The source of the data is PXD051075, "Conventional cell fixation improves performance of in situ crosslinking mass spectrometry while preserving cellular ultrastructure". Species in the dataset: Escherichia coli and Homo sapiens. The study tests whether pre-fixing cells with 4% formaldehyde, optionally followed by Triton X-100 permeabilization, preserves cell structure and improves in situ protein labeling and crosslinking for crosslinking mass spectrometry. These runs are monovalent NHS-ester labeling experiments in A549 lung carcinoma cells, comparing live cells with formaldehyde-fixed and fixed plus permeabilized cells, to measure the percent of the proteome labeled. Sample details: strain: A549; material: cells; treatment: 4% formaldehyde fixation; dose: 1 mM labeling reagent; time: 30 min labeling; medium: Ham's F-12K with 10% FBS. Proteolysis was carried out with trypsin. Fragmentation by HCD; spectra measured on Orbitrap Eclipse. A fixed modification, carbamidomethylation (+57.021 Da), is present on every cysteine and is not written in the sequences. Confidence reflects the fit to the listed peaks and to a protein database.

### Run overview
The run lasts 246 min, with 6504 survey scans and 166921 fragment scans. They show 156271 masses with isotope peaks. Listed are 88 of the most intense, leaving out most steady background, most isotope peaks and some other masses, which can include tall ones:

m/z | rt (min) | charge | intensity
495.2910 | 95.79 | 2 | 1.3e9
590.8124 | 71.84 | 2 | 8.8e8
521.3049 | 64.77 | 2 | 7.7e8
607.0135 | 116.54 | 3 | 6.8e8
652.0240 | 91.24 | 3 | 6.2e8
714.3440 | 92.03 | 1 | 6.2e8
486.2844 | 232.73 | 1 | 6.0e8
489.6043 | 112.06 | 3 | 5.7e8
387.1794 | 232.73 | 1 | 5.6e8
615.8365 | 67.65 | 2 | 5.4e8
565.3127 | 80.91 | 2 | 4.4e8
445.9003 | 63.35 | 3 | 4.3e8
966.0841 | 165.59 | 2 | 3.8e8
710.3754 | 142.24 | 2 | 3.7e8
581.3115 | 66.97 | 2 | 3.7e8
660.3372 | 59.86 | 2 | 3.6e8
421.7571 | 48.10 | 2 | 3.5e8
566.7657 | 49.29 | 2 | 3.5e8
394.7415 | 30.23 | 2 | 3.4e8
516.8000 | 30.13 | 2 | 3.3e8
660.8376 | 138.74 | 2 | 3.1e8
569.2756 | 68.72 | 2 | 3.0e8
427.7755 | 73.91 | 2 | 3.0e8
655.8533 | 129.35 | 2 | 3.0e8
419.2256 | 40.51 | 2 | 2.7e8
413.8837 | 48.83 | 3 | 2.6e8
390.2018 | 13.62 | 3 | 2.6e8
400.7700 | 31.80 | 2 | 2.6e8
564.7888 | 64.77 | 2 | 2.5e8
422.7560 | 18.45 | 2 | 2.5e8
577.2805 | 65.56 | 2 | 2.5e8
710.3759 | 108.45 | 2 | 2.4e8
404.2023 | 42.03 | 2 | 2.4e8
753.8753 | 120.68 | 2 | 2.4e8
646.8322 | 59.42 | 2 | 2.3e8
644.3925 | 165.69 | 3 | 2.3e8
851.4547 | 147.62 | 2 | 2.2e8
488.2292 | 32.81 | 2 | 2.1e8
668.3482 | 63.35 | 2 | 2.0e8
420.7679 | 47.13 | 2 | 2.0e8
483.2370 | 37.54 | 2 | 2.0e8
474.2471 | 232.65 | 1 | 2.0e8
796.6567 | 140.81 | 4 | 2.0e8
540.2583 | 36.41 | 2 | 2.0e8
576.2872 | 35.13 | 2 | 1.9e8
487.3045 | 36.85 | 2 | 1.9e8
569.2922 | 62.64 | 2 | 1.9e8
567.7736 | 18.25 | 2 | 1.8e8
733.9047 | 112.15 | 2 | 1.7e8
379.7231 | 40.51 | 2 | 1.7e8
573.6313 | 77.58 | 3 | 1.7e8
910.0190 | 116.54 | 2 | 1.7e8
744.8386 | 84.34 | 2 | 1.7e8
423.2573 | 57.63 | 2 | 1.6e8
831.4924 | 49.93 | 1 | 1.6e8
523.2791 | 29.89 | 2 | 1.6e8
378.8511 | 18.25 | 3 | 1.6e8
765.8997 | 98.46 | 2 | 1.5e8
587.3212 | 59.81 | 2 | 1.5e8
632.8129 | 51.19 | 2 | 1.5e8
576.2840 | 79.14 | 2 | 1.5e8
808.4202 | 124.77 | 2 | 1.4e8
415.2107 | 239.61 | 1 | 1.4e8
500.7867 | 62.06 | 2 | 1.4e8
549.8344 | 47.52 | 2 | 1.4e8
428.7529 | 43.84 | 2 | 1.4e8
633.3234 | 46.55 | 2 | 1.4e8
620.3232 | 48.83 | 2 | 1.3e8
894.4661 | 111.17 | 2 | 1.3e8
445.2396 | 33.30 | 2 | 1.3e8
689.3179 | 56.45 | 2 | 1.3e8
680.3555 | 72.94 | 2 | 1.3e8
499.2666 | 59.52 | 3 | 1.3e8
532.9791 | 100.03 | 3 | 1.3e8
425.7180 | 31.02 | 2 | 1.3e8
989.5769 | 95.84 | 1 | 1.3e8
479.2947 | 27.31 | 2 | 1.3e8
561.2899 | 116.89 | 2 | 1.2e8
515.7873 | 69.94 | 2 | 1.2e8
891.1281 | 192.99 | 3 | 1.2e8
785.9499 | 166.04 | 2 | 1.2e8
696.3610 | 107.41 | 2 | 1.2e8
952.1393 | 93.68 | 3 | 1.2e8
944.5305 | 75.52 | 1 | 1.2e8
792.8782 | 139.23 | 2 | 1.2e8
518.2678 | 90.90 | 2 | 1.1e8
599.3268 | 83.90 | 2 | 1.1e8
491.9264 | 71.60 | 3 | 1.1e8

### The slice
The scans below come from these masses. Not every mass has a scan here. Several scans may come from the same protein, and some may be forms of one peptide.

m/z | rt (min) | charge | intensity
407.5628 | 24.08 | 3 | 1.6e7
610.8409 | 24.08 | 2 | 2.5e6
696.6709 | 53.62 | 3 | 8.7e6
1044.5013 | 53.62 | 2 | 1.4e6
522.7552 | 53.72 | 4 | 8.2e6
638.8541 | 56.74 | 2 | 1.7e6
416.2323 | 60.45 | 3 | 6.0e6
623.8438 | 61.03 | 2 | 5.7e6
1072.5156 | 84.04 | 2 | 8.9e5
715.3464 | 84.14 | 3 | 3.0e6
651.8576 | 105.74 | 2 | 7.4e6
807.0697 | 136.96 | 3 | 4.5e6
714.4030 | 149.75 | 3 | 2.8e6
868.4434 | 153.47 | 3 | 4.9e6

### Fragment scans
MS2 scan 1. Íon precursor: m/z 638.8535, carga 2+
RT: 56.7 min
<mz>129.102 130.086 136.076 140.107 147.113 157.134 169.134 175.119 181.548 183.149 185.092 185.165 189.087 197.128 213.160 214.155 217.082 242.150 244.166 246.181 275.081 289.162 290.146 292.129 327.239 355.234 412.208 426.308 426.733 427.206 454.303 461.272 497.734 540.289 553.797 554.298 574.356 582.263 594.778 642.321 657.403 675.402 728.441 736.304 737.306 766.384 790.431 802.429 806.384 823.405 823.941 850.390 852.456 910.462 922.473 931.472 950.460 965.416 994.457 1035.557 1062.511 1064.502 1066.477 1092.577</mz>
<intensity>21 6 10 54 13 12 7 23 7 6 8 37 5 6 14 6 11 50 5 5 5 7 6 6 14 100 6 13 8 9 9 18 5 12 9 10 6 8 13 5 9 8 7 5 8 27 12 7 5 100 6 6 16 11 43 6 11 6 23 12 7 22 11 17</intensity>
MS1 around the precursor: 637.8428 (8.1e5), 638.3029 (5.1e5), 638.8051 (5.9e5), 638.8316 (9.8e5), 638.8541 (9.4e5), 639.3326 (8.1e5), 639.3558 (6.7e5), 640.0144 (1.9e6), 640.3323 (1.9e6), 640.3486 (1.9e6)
Best hit: K(+56.03)GLVGPELHDR
Estimated probability: 0.90
From: Plectin (PLEC, Q15149)
Peak annotations: [(355.234, "b_3"), (823.405, "y_7"), (242.150, "b_2"), (922.473, "y_8"), (185.165, "internal-LV-CO"), (766.384, "y_6"), (175.119, "y_1"), (1092.577, "y_10"), (213.160, "internal-LV"), (327.239, "a_3"), (426.308, "a_4"), (1035.557, "y_9"), (157.134, "a_1"), (540.289, "y_4"), (454.303, "b_4"), (427.206, "y_3"), (290.146, "y_2"), (214.155, "a_2"), (412.208, "y_7^2"), (806.384, "y_7-NH3")]

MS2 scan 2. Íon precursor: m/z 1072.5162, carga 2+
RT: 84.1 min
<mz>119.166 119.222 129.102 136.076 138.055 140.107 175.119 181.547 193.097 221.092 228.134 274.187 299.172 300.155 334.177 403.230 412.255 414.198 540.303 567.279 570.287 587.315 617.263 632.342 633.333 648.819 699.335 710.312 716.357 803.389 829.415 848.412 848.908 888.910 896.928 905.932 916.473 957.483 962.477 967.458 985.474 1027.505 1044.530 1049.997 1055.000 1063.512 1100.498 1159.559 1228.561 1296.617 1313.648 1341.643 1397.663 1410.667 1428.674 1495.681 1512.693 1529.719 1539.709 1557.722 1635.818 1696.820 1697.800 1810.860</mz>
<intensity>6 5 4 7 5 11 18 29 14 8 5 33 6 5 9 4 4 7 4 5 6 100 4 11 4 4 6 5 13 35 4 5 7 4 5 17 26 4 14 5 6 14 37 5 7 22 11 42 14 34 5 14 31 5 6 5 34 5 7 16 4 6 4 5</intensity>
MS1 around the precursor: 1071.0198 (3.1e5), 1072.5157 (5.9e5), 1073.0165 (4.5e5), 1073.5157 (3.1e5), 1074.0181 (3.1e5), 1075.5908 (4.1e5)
Best hit: GYLNK(+56.03)DTHDQLSEPSEVR
Estimated probability: 0.90
From: Plectin (PLEC, Q15149)
Peak annotations: [(587.315, "y_5"), (1159.559, "y_10"), (1044.530, "y_9"), (803.389, "y_7"), (1296.617, "y_11"), (1512.693, "y_13"), (274.187, "y_2"), (1397.663, "y_12"), (916.473, "y_8"), (1063.512, "precursor-H2O^2"), (175.119, "y_1"), (905.932, "y_15^2"), (1557.722, "b_13"), (1341.643, "b_11"), (962.477, "y_16^2"), (1027.505, "y_9-NH3"), (193.097, "a_2"), (1228.561, "b_10"), (716.357, "y_6"), (1100.498, "b_9"), (632.342, "b_5"), (334.177, "b_3"), (221.092, "b_2"), (136.076, "immonium Y"), (848.908, "y_14^2"), (1539.709, "b_13-H2O"), (414.198, "internal-NK(+56.03)D"), (985.474, "b_8"), (1696.820, "y_14"), (570.287, "y_5-NH3"), (299.172, "internal-NK(+56.03)"), (1428.674, "b_12"), (699.335, "y_12^2"), (228.134, "internal-LN"), (1410.667, "b_12-H2O"), (1810.860, "y_15"), (848.412, "b_7"), (1529.719, "a_13"), (896.928, "y_15-H2O^2"), (967.458, "b_8-H2O"), (1313.648, "a_11"), (300.155, "internal-K(+56.03)D"), (403.230, "y_3"), (412.255, "internal-LNK(+56.03)"), (648.819, "y_11^2"), (957.483, "a_8")]

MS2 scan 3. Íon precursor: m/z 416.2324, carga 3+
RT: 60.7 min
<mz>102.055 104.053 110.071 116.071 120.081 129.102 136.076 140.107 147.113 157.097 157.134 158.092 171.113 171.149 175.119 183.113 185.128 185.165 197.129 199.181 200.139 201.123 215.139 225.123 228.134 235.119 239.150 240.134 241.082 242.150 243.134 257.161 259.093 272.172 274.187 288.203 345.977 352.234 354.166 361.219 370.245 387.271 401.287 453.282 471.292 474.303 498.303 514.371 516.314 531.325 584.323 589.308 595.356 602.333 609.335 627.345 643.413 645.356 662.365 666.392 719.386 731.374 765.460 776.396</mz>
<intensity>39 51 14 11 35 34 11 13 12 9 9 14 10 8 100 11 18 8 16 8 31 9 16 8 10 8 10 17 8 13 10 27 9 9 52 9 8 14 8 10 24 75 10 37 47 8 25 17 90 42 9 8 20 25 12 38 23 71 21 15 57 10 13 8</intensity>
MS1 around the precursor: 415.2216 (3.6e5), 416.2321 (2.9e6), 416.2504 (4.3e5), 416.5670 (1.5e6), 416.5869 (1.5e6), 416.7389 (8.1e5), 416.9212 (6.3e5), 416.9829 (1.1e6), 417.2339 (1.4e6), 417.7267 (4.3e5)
Best hit: KQITMEELVR
Estimated probability: 0.99
From: Plectin (PLEC, Q15149)
Peak annotations: [(175.119, "y_1"), (516.314, "y_4"), (387.271, "y_3"), (645.356, "y_5"), (274.187, "y_2"), (104.053, "immonium M"), (471.292, "b_4"), (102.055, "immonium E"), (627.345, "y_5-H2O"), (453.282, "b_4-H2O"), (120.081, "b_2-H2O^2"), (257.161, "b_2"), (498.303, "y_4-H2O"), (602.333, "b_5"), (370.245, "b_3"), (240.134, "b_2-NH3"), (197.129, "internal-IT-H2O"), (215.139, "internal-IT"), (158.092, "y_1-NH3"), (352.234, "b_3-H2O"), (242.150, "internal-QI"), (243.134, "internal-EL"), (239.150, "b_2-H2O"), (731.374, "b_6"), (259.093, "internal-EE"), (584.323, "b_5-H2O"), (241.082, "internal-EE-H2O"), (225.123, "internal-EL-H2O"), (776.396, "y_6")]

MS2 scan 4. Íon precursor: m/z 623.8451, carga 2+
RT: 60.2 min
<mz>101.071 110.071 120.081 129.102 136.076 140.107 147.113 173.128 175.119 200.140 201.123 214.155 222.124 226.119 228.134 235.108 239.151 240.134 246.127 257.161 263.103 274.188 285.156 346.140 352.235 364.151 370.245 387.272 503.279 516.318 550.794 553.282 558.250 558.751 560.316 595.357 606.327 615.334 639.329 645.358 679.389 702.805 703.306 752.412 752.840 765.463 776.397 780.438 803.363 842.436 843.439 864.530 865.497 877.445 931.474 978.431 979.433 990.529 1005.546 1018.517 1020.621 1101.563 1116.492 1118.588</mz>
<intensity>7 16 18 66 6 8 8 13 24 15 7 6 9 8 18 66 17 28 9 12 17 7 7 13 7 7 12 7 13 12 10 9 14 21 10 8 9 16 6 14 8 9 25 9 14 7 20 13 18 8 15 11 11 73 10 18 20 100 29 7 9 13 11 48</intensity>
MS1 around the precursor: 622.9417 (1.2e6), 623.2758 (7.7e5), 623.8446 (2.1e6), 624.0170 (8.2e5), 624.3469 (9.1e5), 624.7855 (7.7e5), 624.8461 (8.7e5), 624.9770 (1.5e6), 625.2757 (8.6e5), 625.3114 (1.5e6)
The same neutral mass as scan 3, in a different charge state and at about the same time. Recurring here: scan 3's b_2, b_3, y_1, y_2, y_3, y_4, y_5 and y_6.
Best hit: KQITMEELVR
Estimated probability: 0.99
From: Plectin (PLEC, Q15149)
Peak annotations: [(990.529, "y_8"), (877.445, "y_7"), (1118.588, "y_9"), (240.134, "b_2-NH3"), (175.119, "y_1"), (776.397, "y_6"), (239.151, "b_2-H2O"), (615.334, "precursor-NH3^2"), (645.358, "y_5"), (1101.563, "y_9-NH3"), (257.161, "b_2"), (516.318, "y_4"), (370.245, "b_3"), (550.794, "y_9-H2O^2"), (387.272, "y_3"), (274.188, "y_2"), (101.071, "immonium Q"), (352.235, "b_3-H2O")]
Apparently also in the isolation window: NLGVVVAPHTLK (2+), giving y_1 147.113, b_2 228.134, b_3 285.156, y_5 595.357, y_7 765.463, y_8 864.530, y_10 1020.621

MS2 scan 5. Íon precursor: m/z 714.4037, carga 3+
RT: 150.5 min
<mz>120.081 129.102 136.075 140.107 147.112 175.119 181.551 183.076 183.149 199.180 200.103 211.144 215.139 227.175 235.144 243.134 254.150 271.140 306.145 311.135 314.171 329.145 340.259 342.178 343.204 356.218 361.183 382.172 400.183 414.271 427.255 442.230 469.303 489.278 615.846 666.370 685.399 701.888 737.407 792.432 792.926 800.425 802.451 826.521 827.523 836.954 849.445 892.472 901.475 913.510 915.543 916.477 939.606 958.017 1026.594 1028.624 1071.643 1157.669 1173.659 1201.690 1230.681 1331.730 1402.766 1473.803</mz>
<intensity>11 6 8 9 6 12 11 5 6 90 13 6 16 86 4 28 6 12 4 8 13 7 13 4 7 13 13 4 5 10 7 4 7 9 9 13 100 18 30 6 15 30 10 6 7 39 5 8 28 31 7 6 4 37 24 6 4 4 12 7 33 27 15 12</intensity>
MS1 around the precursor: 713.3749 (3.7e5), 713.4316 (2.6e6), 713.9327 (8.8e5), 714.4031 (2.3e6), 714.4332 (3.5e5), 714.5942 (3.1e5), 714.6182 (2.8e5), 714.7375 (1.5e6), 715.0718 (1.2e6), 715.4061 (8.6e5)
Best hit: LLLEAQAATGFLLDPVKGER
Estimated probability: 0.99
From: Plectin (PLEC, Q15149)
Peak annotations: [(685.399, "y_6"), (199.180, "a_2"), (227.175, "b_2"), (836.954, "y_16^2"), (958.017, "y_18^2"), (1230.681, "y_11"), (913.510, "y_8"), (737.407, "y_14^2"), (800.425, "y_7"), (243.134, "internal-LE"), (901.475, "y_17^2"), (1331.730, "y_12"), (1026.594, "y_9"), (701.888, "y_13^2"), (215.139, "internal-LE-CO"), (1402.766, "y_13"), (792.926, "y_15-NH3^2"), (356.218, "internal-LLE"), (200.103, "internal-AQ"), (361.183, "y_3"), (314.171, "internal-LEA"), (666.370, "y_12^2"), (340.259, "b_3"), (271.140, "internal-AQA"), (1473.803, "y_14"), (1173.659, "y_10"), (175.119, "y_1"), (120.081, "immonium F"), (615.846, "y_11^2"), (489.278, "y_4"), (892.472, "y_17-H2O^2"), (311.135, "internal-EAQ-H2O"), (329.145, "internal-EAQ"), (469.303, "b_4"), (343.204, "y_6^2"), (427.255, "internal-LLEA"), (792.432, "y_15-H2O^2"), (400.183, "internal-EAQA"), (306.145, "internal-TGF"), (442.230, "internal-LEAQ"), (342.178, "internal-AQAA")]

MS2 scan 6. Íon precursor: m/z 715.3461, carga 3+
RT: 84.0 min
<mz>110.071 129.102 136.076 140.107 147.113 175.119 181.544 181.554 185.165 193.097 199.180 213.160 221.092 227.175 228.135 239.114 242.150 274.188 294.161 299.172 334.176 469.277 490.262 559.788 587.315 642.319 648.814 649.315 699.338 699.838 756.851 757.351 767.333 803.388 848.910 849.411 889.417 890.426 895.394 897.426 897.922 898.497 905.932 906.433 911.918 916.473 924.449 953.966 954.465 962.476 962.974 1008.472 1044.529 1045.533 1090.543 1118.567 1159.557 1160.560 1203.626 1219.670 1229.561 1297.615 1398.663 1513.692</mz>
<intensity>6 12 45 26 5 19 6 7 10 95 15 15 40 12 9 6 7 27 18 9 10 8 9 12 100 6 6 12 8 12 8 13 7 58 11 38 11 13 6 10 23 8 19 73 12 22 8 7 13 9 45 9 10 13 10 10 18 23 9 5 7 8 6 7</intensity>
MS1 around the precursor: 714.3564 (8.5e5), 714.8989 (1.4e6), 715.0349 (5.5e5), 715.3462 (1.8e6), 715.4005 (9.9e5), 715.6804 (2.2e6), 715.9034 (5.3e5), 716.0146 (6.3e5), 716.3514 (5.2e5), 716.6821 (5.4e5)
The same neutral mass as scan 2, in a different charge state and at about the same time. Recurring here: that scan's y_8, y_9, y_10, y_11^2, y_12^2, y_14^2, y_15^2 and y_16^2.
Best hit: GYLNK(+56.03)DTHDQLSEPSEVR
Estimated probability: 0.90
From: Plectin (PLEC, Q15149)
Peak annotations: [(587.315, "y_5"), (193.097, "a_2"), (803.388, "y_7"), (136.076, "immonium Y"), (221.092, "b_2"), (274.188, "y_2"), (1160.560, "y_10 M+1"), (916.473, "y_8"), (175.119, "y_1"), (905.932, "y_15^2"), (294.161, "y_5^2"), (1159.557, "y_10"), (757.351, "y_13^2 M+1"), (954.465, "y_16-NH3^2 M+1"), (1045.533, "y_9 M+1"), (699.838, "y_12^2 M+1"), (848.910, "y_14^2"), (1044.529, "y_9"), (334.176, "b_3"), (897.426, "y_15-NH3^2"), (299.172, "internal-NK(+56.03)"), (962.476, "y_16^2"), (490.262, "y_4"), (228.135, "internal-LN"), (699.338, "y_12^2"), (756.851, "y_13^2"), (953.966, "y_16-NH3^2"), (242.150, "internal-QL"), (110.071, "immonium H"), (648.814, "y_11^2"), (239.114, "internal-TH")]

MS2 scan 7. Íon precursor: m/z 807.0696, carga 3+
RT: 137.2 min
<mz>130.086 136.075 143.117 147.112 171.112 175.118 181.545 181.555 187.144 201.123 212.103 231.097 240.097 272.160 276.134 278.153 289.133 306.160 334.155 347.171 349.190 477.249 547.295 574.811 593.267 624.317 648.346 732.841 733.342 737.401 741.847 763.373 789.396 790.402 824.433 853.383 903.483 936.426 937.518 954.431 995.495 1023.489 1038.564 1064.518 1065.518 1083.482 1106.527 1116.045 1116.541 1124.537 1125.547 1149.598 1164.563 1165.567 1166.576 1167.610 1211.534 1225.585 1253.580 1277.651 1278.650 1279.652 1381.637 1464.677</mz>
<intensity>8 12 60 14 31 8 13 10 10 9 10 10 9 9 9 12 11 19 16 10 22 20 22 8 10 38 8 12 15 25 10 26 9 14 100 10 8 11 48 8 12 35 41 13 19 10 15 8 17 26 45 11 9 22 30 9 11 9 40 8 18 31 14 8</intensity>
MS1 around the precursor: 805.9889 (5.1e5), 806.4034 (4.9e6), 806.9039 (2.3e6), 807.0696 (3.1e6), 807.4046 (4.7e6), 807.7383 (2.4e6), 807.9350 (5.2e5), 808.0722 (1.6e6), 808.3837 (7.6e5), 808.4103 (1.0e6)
Best hit: AVTGYRDPYTEQTISLFQAMK
Estimated probability: 0.99
From: Plectin (PLEC, Q15149)
Peak annotations: [(824.433, "y_7"), (143.117, "a_2"), (937.518, "y_8"), (1038.564, "y_9"), (1253.580, "b_11"), (624.317, "y_5"), (1023.489, "b_9"), (171.112, "b_2"), (763.373, "b_7"), (1124.537, "b_10"), (737.401, "y_6"), (1165.567, "y_20-H2O^2"), (349.190, "y_3"), (477.249, "y_4"), (1065.518, "y_18-H2O^2"), (1278.650, "y_11-NH3"), (1116.541, "y_19-NH3^2"), (733.342, "b_13-H2O^2 M+1"), (1106.527, "b_10-H2O"), (147.112, "y_1"), (1381.637, "b_12"), (278.153, "y_2"), (732.841, "b_13-H2O^2"), (136.075, "immonium Y"), (995.495, "a_9"), (1149.598, "y_10-NH3"), (231.097, "internal-TE"), (347.171, "internal-FQA"), (741.847, "b_13^2"), (272.160, "b_3"), (276.134, "internal-FQ"), (1225.585, "a_11"), (201.123, "internal-VT"), (130.086, "y_1-NH3"), (574.811, "y_10-H2O^2"), (1277.651, "y_11-H2O"), (1464.677, "b_13-H2O"), (1116.045, "y_19-H2O^2"), (648.346, "b_6")]

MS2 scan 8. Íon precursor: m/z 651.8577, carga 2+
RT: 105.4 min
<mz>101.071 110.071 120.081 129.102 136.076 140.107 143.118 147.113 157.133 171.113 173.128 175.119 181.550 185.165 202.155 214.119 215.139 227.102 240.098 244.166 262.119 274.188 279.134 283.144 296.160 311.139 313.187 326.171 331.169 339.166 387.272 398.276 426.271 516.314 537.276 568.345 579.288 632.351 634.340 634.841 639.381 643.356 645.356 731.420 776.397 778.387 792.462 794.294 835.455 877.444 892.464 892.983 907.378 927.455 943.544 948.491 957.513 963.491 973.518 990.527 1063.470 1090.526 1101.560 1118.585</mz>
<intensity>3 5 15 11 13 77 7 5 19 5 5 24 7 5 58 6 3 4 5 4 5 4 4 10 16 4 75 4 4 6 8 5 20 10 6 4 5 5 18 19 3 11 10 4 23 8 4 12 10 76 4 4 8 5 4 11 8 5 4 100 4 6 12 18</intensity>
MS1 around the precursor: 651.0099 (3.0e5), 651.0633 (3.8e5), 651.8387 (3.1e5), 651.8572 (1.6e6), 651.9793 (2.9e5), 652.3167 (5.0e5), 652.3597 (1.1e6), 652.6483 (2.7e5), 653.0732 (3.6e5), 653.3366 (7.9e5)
Relative to scan 4, the neutral mass is about 56.03 Da heavier. The peaks in common include that scan's y_2, y_3, y_4, y_5, y_6, y_7, y_8 and y_9. Shifted by that mass: that scan's b_2 to 313.187, b_3 to 426.271.
Best hit: K(+56.03)QITMEELVR
Estimated probability: 0.90
From: Plectin (PLEC, Q15149)
Peak annotations: [(990.527, "y_8"), (877.444, "y_7"), (313.187, "b_2"), (175.119, "y_1"), (776.397, "y_6"), (426.271, "b_3"), (157.133, "a_1"), (1118.585, "y_9"), (296.160, "b_2-NH3"), (1101.560, "y_9-NH3"), (645.356, "y_5"), (516.314, "y_4"), (387.272, "y_3"), (398.276, "a_3"), (274.188, "y_2"), (215.139, "internal-IT"), (101.071, "immonium Q")]

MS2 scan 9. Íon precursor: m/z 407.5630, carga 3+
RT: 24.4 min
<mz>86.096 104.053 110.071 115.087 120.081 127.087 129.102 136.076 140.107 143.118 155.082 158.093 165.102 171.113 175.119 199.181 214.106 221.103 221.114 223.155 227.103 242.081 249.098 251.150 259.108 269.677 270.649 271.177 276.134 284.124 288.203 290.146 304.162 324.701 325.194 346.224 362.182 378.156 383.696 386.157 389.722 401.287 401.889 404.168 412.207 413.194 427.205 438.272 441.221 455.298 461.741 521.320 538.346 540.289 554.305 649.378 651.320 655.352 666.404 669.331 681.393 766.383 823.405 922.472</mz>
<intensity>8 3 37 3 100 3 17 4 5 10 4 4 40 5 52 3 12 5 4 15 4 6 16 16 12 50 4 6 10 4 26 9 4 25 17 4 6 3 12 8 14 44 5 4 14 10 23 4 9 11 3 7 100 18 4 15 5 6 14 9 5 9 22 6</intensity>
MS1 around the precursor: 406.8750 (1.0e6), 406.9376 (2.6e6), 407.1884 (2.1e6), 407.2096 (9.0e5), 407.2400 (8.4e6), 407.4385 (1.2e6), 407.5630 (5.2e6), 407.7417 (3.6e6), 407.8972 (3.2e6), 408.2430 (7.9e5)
Relative to scan 1, the neutral mass is about 56.03 Da lighter. Recurring here: scan 1's y_1, y_2, y_3, y_4, y_6, y_7, y_7^2 and y_8.
Best hit: KGLVGPELHDR
Estimated probability: 0.99
From: Plectin (PLEC, Q15149)
Peak annotations: [(175.119, "y_1"), (110.071, "immonium H"), (427.205, "y_3"), (823.405, "y_7"), (540.289, "y_4"), (412.207, "y_7^2"), (383.696, "y_6^2"), (214.106, "y_3^2"), (455.298, "b_5"), (669.331, "y_5"), (766.383, "y_6"), (290.146, "y_2"), (86.096, "immonium L/I"), (922.472, "y_8"), (651.320, "y_5-H2O"), (401.889, "precursor-NH3^3"), (681.393, "b_7"), (284.124, "internal-GPE"), (438.272, "b_5-NH3"), (270.649, "y_4^2"), (158.093, "y_1-NH3"), (461.741, "y_8^2")]

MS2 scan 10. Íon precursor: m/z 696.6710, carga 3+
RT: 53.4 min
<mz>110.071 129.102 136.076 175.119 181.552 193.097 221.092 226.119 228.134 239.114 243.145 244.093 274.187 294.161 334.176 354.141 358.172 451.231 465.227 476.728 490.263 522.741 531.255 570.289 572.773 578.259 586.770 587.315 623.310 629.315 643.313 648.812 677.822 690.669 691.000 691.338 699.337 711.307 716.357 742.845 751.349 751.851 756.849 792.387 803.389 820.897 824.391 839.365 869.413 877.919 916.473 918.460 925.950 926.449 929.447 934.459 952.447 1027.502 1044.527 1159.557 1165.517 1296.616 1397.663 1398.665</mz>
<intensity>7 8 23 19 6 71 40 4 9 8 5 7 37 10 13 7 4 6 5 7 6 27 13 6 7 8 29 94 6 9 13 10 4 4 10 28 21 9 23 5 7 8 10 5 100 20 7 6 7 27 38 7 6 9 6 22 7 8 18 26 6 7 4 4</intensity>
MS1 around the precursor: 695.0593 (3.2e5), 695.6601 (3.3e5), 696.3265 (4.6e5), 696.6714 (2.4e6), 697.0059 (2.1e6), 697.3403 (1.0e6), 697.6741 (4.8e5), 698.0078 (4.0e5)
Against scan 6, this peptide measures about 56.03 Da lighter. Recurring here: scan 6's y_5^2, y_7, y_8, y_9, y_10, y_11^2, y_12^2 and y_13^2. Moved by the same mass, divided by the ion's charge: scan 6's y_14^2 to 820.897, y_15^2 to 877.919, y_16^2 to 934.459.
Best hit: GYLNKDTHDQLSEPSEVR
Estimated probability: 0.99
From: Plectin (PLEC, Q15149)
Peak annotations: [(803.389, "y_7"), (587.315, "y_5"), (193.097, "a_2"), (221.092, "b_2"), (916.473, "y_8"), (274.187, "y_2"), (586.770, "b_10^2"), (691.338, "b_6"), (877.919, "y_15^2"), (522.741, "b_9^2"), (1159.557, "y_10"), (136.076, "immonium Y"), (716.357, "y_6"), (934.459, "y_16^2"), (699.337, "y_12^2"), (820.897, "y_14^2"), (175.119, "y_1"), (1044.527, "y_9"), (334.176, "b_3"), (643.313, "b_11^2"), (294.161, "y_5^2"), (691.000, "precursor-NH3^3"), (648.812, "y_11^2"), (756.849, "y_13^2"), (926.449, "y_16-NH3^2 M+1"), (228.134, "internal-LN"), (1027.502, "y_9-NH3"), (578.259, "b_10-NH3^2"), (751.851, "b_13^2 M+1"), (239.114, "internal-TH"), (869.413, "y_15-NH3^2"), (354.141, "internal-DTH"), (751.349, "b_13^2"), (244.093, "internal-DQ"), (110.071, "immonium H"), (1296.616, "y_11"), (490.263, "y_4"), (570.289, "y_5-NH3"), (929.447, "b_8"), (623.310, "y_16^3"), (925.950, "y_16-NH3^2"), (243.145, "internal-NK"), (792.387, "b_7"), (465.227, "b_8^2"), (1398.665, "y_12 M+1"), (677.822, "b_12-H2O^2"), (1397.663, "y_12"), (358.172, "internal-NKD"), (690.669, "precursor-H2O^3")]

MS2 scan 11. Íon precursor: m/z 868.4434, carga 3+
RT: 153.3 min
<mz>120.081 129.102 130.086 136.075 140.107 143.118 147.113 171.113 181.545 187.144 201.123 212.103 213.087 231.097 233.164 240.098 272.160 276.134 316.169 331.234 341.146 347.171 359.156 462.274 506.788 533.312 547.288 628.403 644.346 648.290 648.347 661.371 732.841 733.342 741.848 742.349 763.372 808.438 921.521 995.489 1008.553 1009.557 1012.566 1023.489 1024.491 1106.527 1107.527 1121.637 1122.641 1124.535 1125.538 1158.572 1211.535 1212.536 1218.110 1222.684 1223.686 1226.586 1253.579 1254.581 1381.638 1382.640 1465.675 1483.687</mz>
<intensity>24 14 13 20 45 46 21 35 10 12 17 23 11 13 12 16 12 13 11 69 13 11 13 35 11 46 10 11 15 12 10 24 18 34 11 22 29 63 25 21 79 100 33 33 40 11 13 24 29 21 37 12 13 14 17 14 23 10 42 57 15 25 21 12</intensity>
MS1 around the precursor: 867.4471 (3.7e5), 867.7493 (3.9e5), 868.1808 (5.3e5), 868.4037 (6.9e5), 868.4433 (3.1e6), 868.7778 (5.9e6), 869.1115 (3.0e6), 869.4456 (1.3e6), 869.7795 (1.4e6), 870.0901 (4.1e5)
Relative to scan 7, the neutral mass is about 184.12 Da heavier. Shared peaks include scan 7's b_6, b_7, b_9, b_10, b_11, b_12, b_13^2 and y_1. Shifted by that mass: scan 7's y_2 to 462.274 (y_3 here), y_3 to 533.312 (y_4 here), y_4 to 661.371 (y_5 here), y_5 to 808.438 (y_6 here), y_6 to 921.521 (y_7 here).
Best hit: AVTGYRDPYTEQTISLFQAMK(+56.03)K
Estimated probability: 0.90
From: Plectin (PLEC, Q15149)
Peak annotations: [(1009.557, "y_8 M+1"), (1008.553, "y_8"), (331.234, "y_2"), (808.438, "y_6"), (1254.581, "b_11 M+1"), (143.118, "a_2"), (533.312, "y_4"), (1253.579, "b_11"), (1024.491, "b_9 M+1"), (171.113, "b_2"), (462.274, "y_3"), (1023.489, "b_9"), (763.372, "b_7"), (1122.641, "y_9 M+1"), (1382.640, "b_12 M+1"), (921.521, "y_7"), (120.081, "immonium F"), (661.371, "y_5"), (1121.637, "y_9"), (147.113, "y_1"), (1124.535, "b_10"), (995.489, "a_9"), (136.075, "immonium Y"), (732.841, "b_13-H2O^2"), (201.123, "internal-VT"), (1381.638, "b_12"), (644.346, "y_5-NH3"), (129.102, "y_1-H2O"), (1222.684, "y_10"), (359.156, "internal-TEQ"), (1107.527, "b_10-H2O M+1"), (130.086, "y_1-NH3"), (341.146, "internal-TEQ-H2O"), (276.134, "internal-FQ"), (231.097, "internal-TE"), (272.160, "b_3"), (213.087, "internal-DP"), (316.169, "internal-MK(+56.03)"), (741.848, "b_13^2"), (347.171, "internal-FQA"), (1106.527, "b_10-H2O"), (648.347, "b_6")]

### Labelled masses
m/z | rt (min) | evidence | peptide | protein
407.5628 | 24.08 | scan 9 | KGLVGPELHDR | PLEC
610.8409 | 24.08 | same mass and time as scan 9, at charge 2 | KGLVGPELHDR | PLEC
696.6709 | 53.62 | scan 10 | GYLNKDTHDQLSEPSEVR | PLEC
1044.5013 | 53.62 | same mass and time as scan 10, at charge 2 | GYLNKDTHDQLSEPSEVR | PLEC
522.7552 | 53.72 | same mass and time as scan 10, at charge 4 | GYLNKDTHDQLSEPSEVR | PLEC
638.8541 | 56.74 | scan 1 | K(+56.03)GLVGPELHDR | PLEC
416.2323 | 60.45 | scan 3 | KQITMEELVR | PLEC
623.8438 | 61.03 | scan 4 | KQITMEELVR | PLEC
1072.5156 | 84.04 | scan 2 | GYLNK(+56.03)DTHDQLSEPSEVR | PLEC
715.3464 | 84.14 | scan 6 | GYLNK(+56.03)DTHDQLSEPSEVR | PLEC
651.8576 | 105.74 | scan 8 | K(+56.03)QITMEELVR | PLEC
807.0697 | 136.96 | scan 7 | AVTGYRDPYTEQTISLFQAMK | PLEC
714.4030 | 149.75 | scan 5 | LLLEAQAATGFLLDPVKGER | PLEC
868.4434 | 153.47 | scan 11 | AVTGYRDPYTEQTISLFQAMK(+56.03)K | PLEC

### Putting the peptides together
- Scans 1, 2, 3, 4, 5, 6, 7, 8, 9, 10 and 11: 6 peptides of Plectin (PLEC, Q15149). These scans cover residues 3859-3878, 3887-3897, 3904-3925, 3964-3981 and 4027-4036 of its 4684 residues.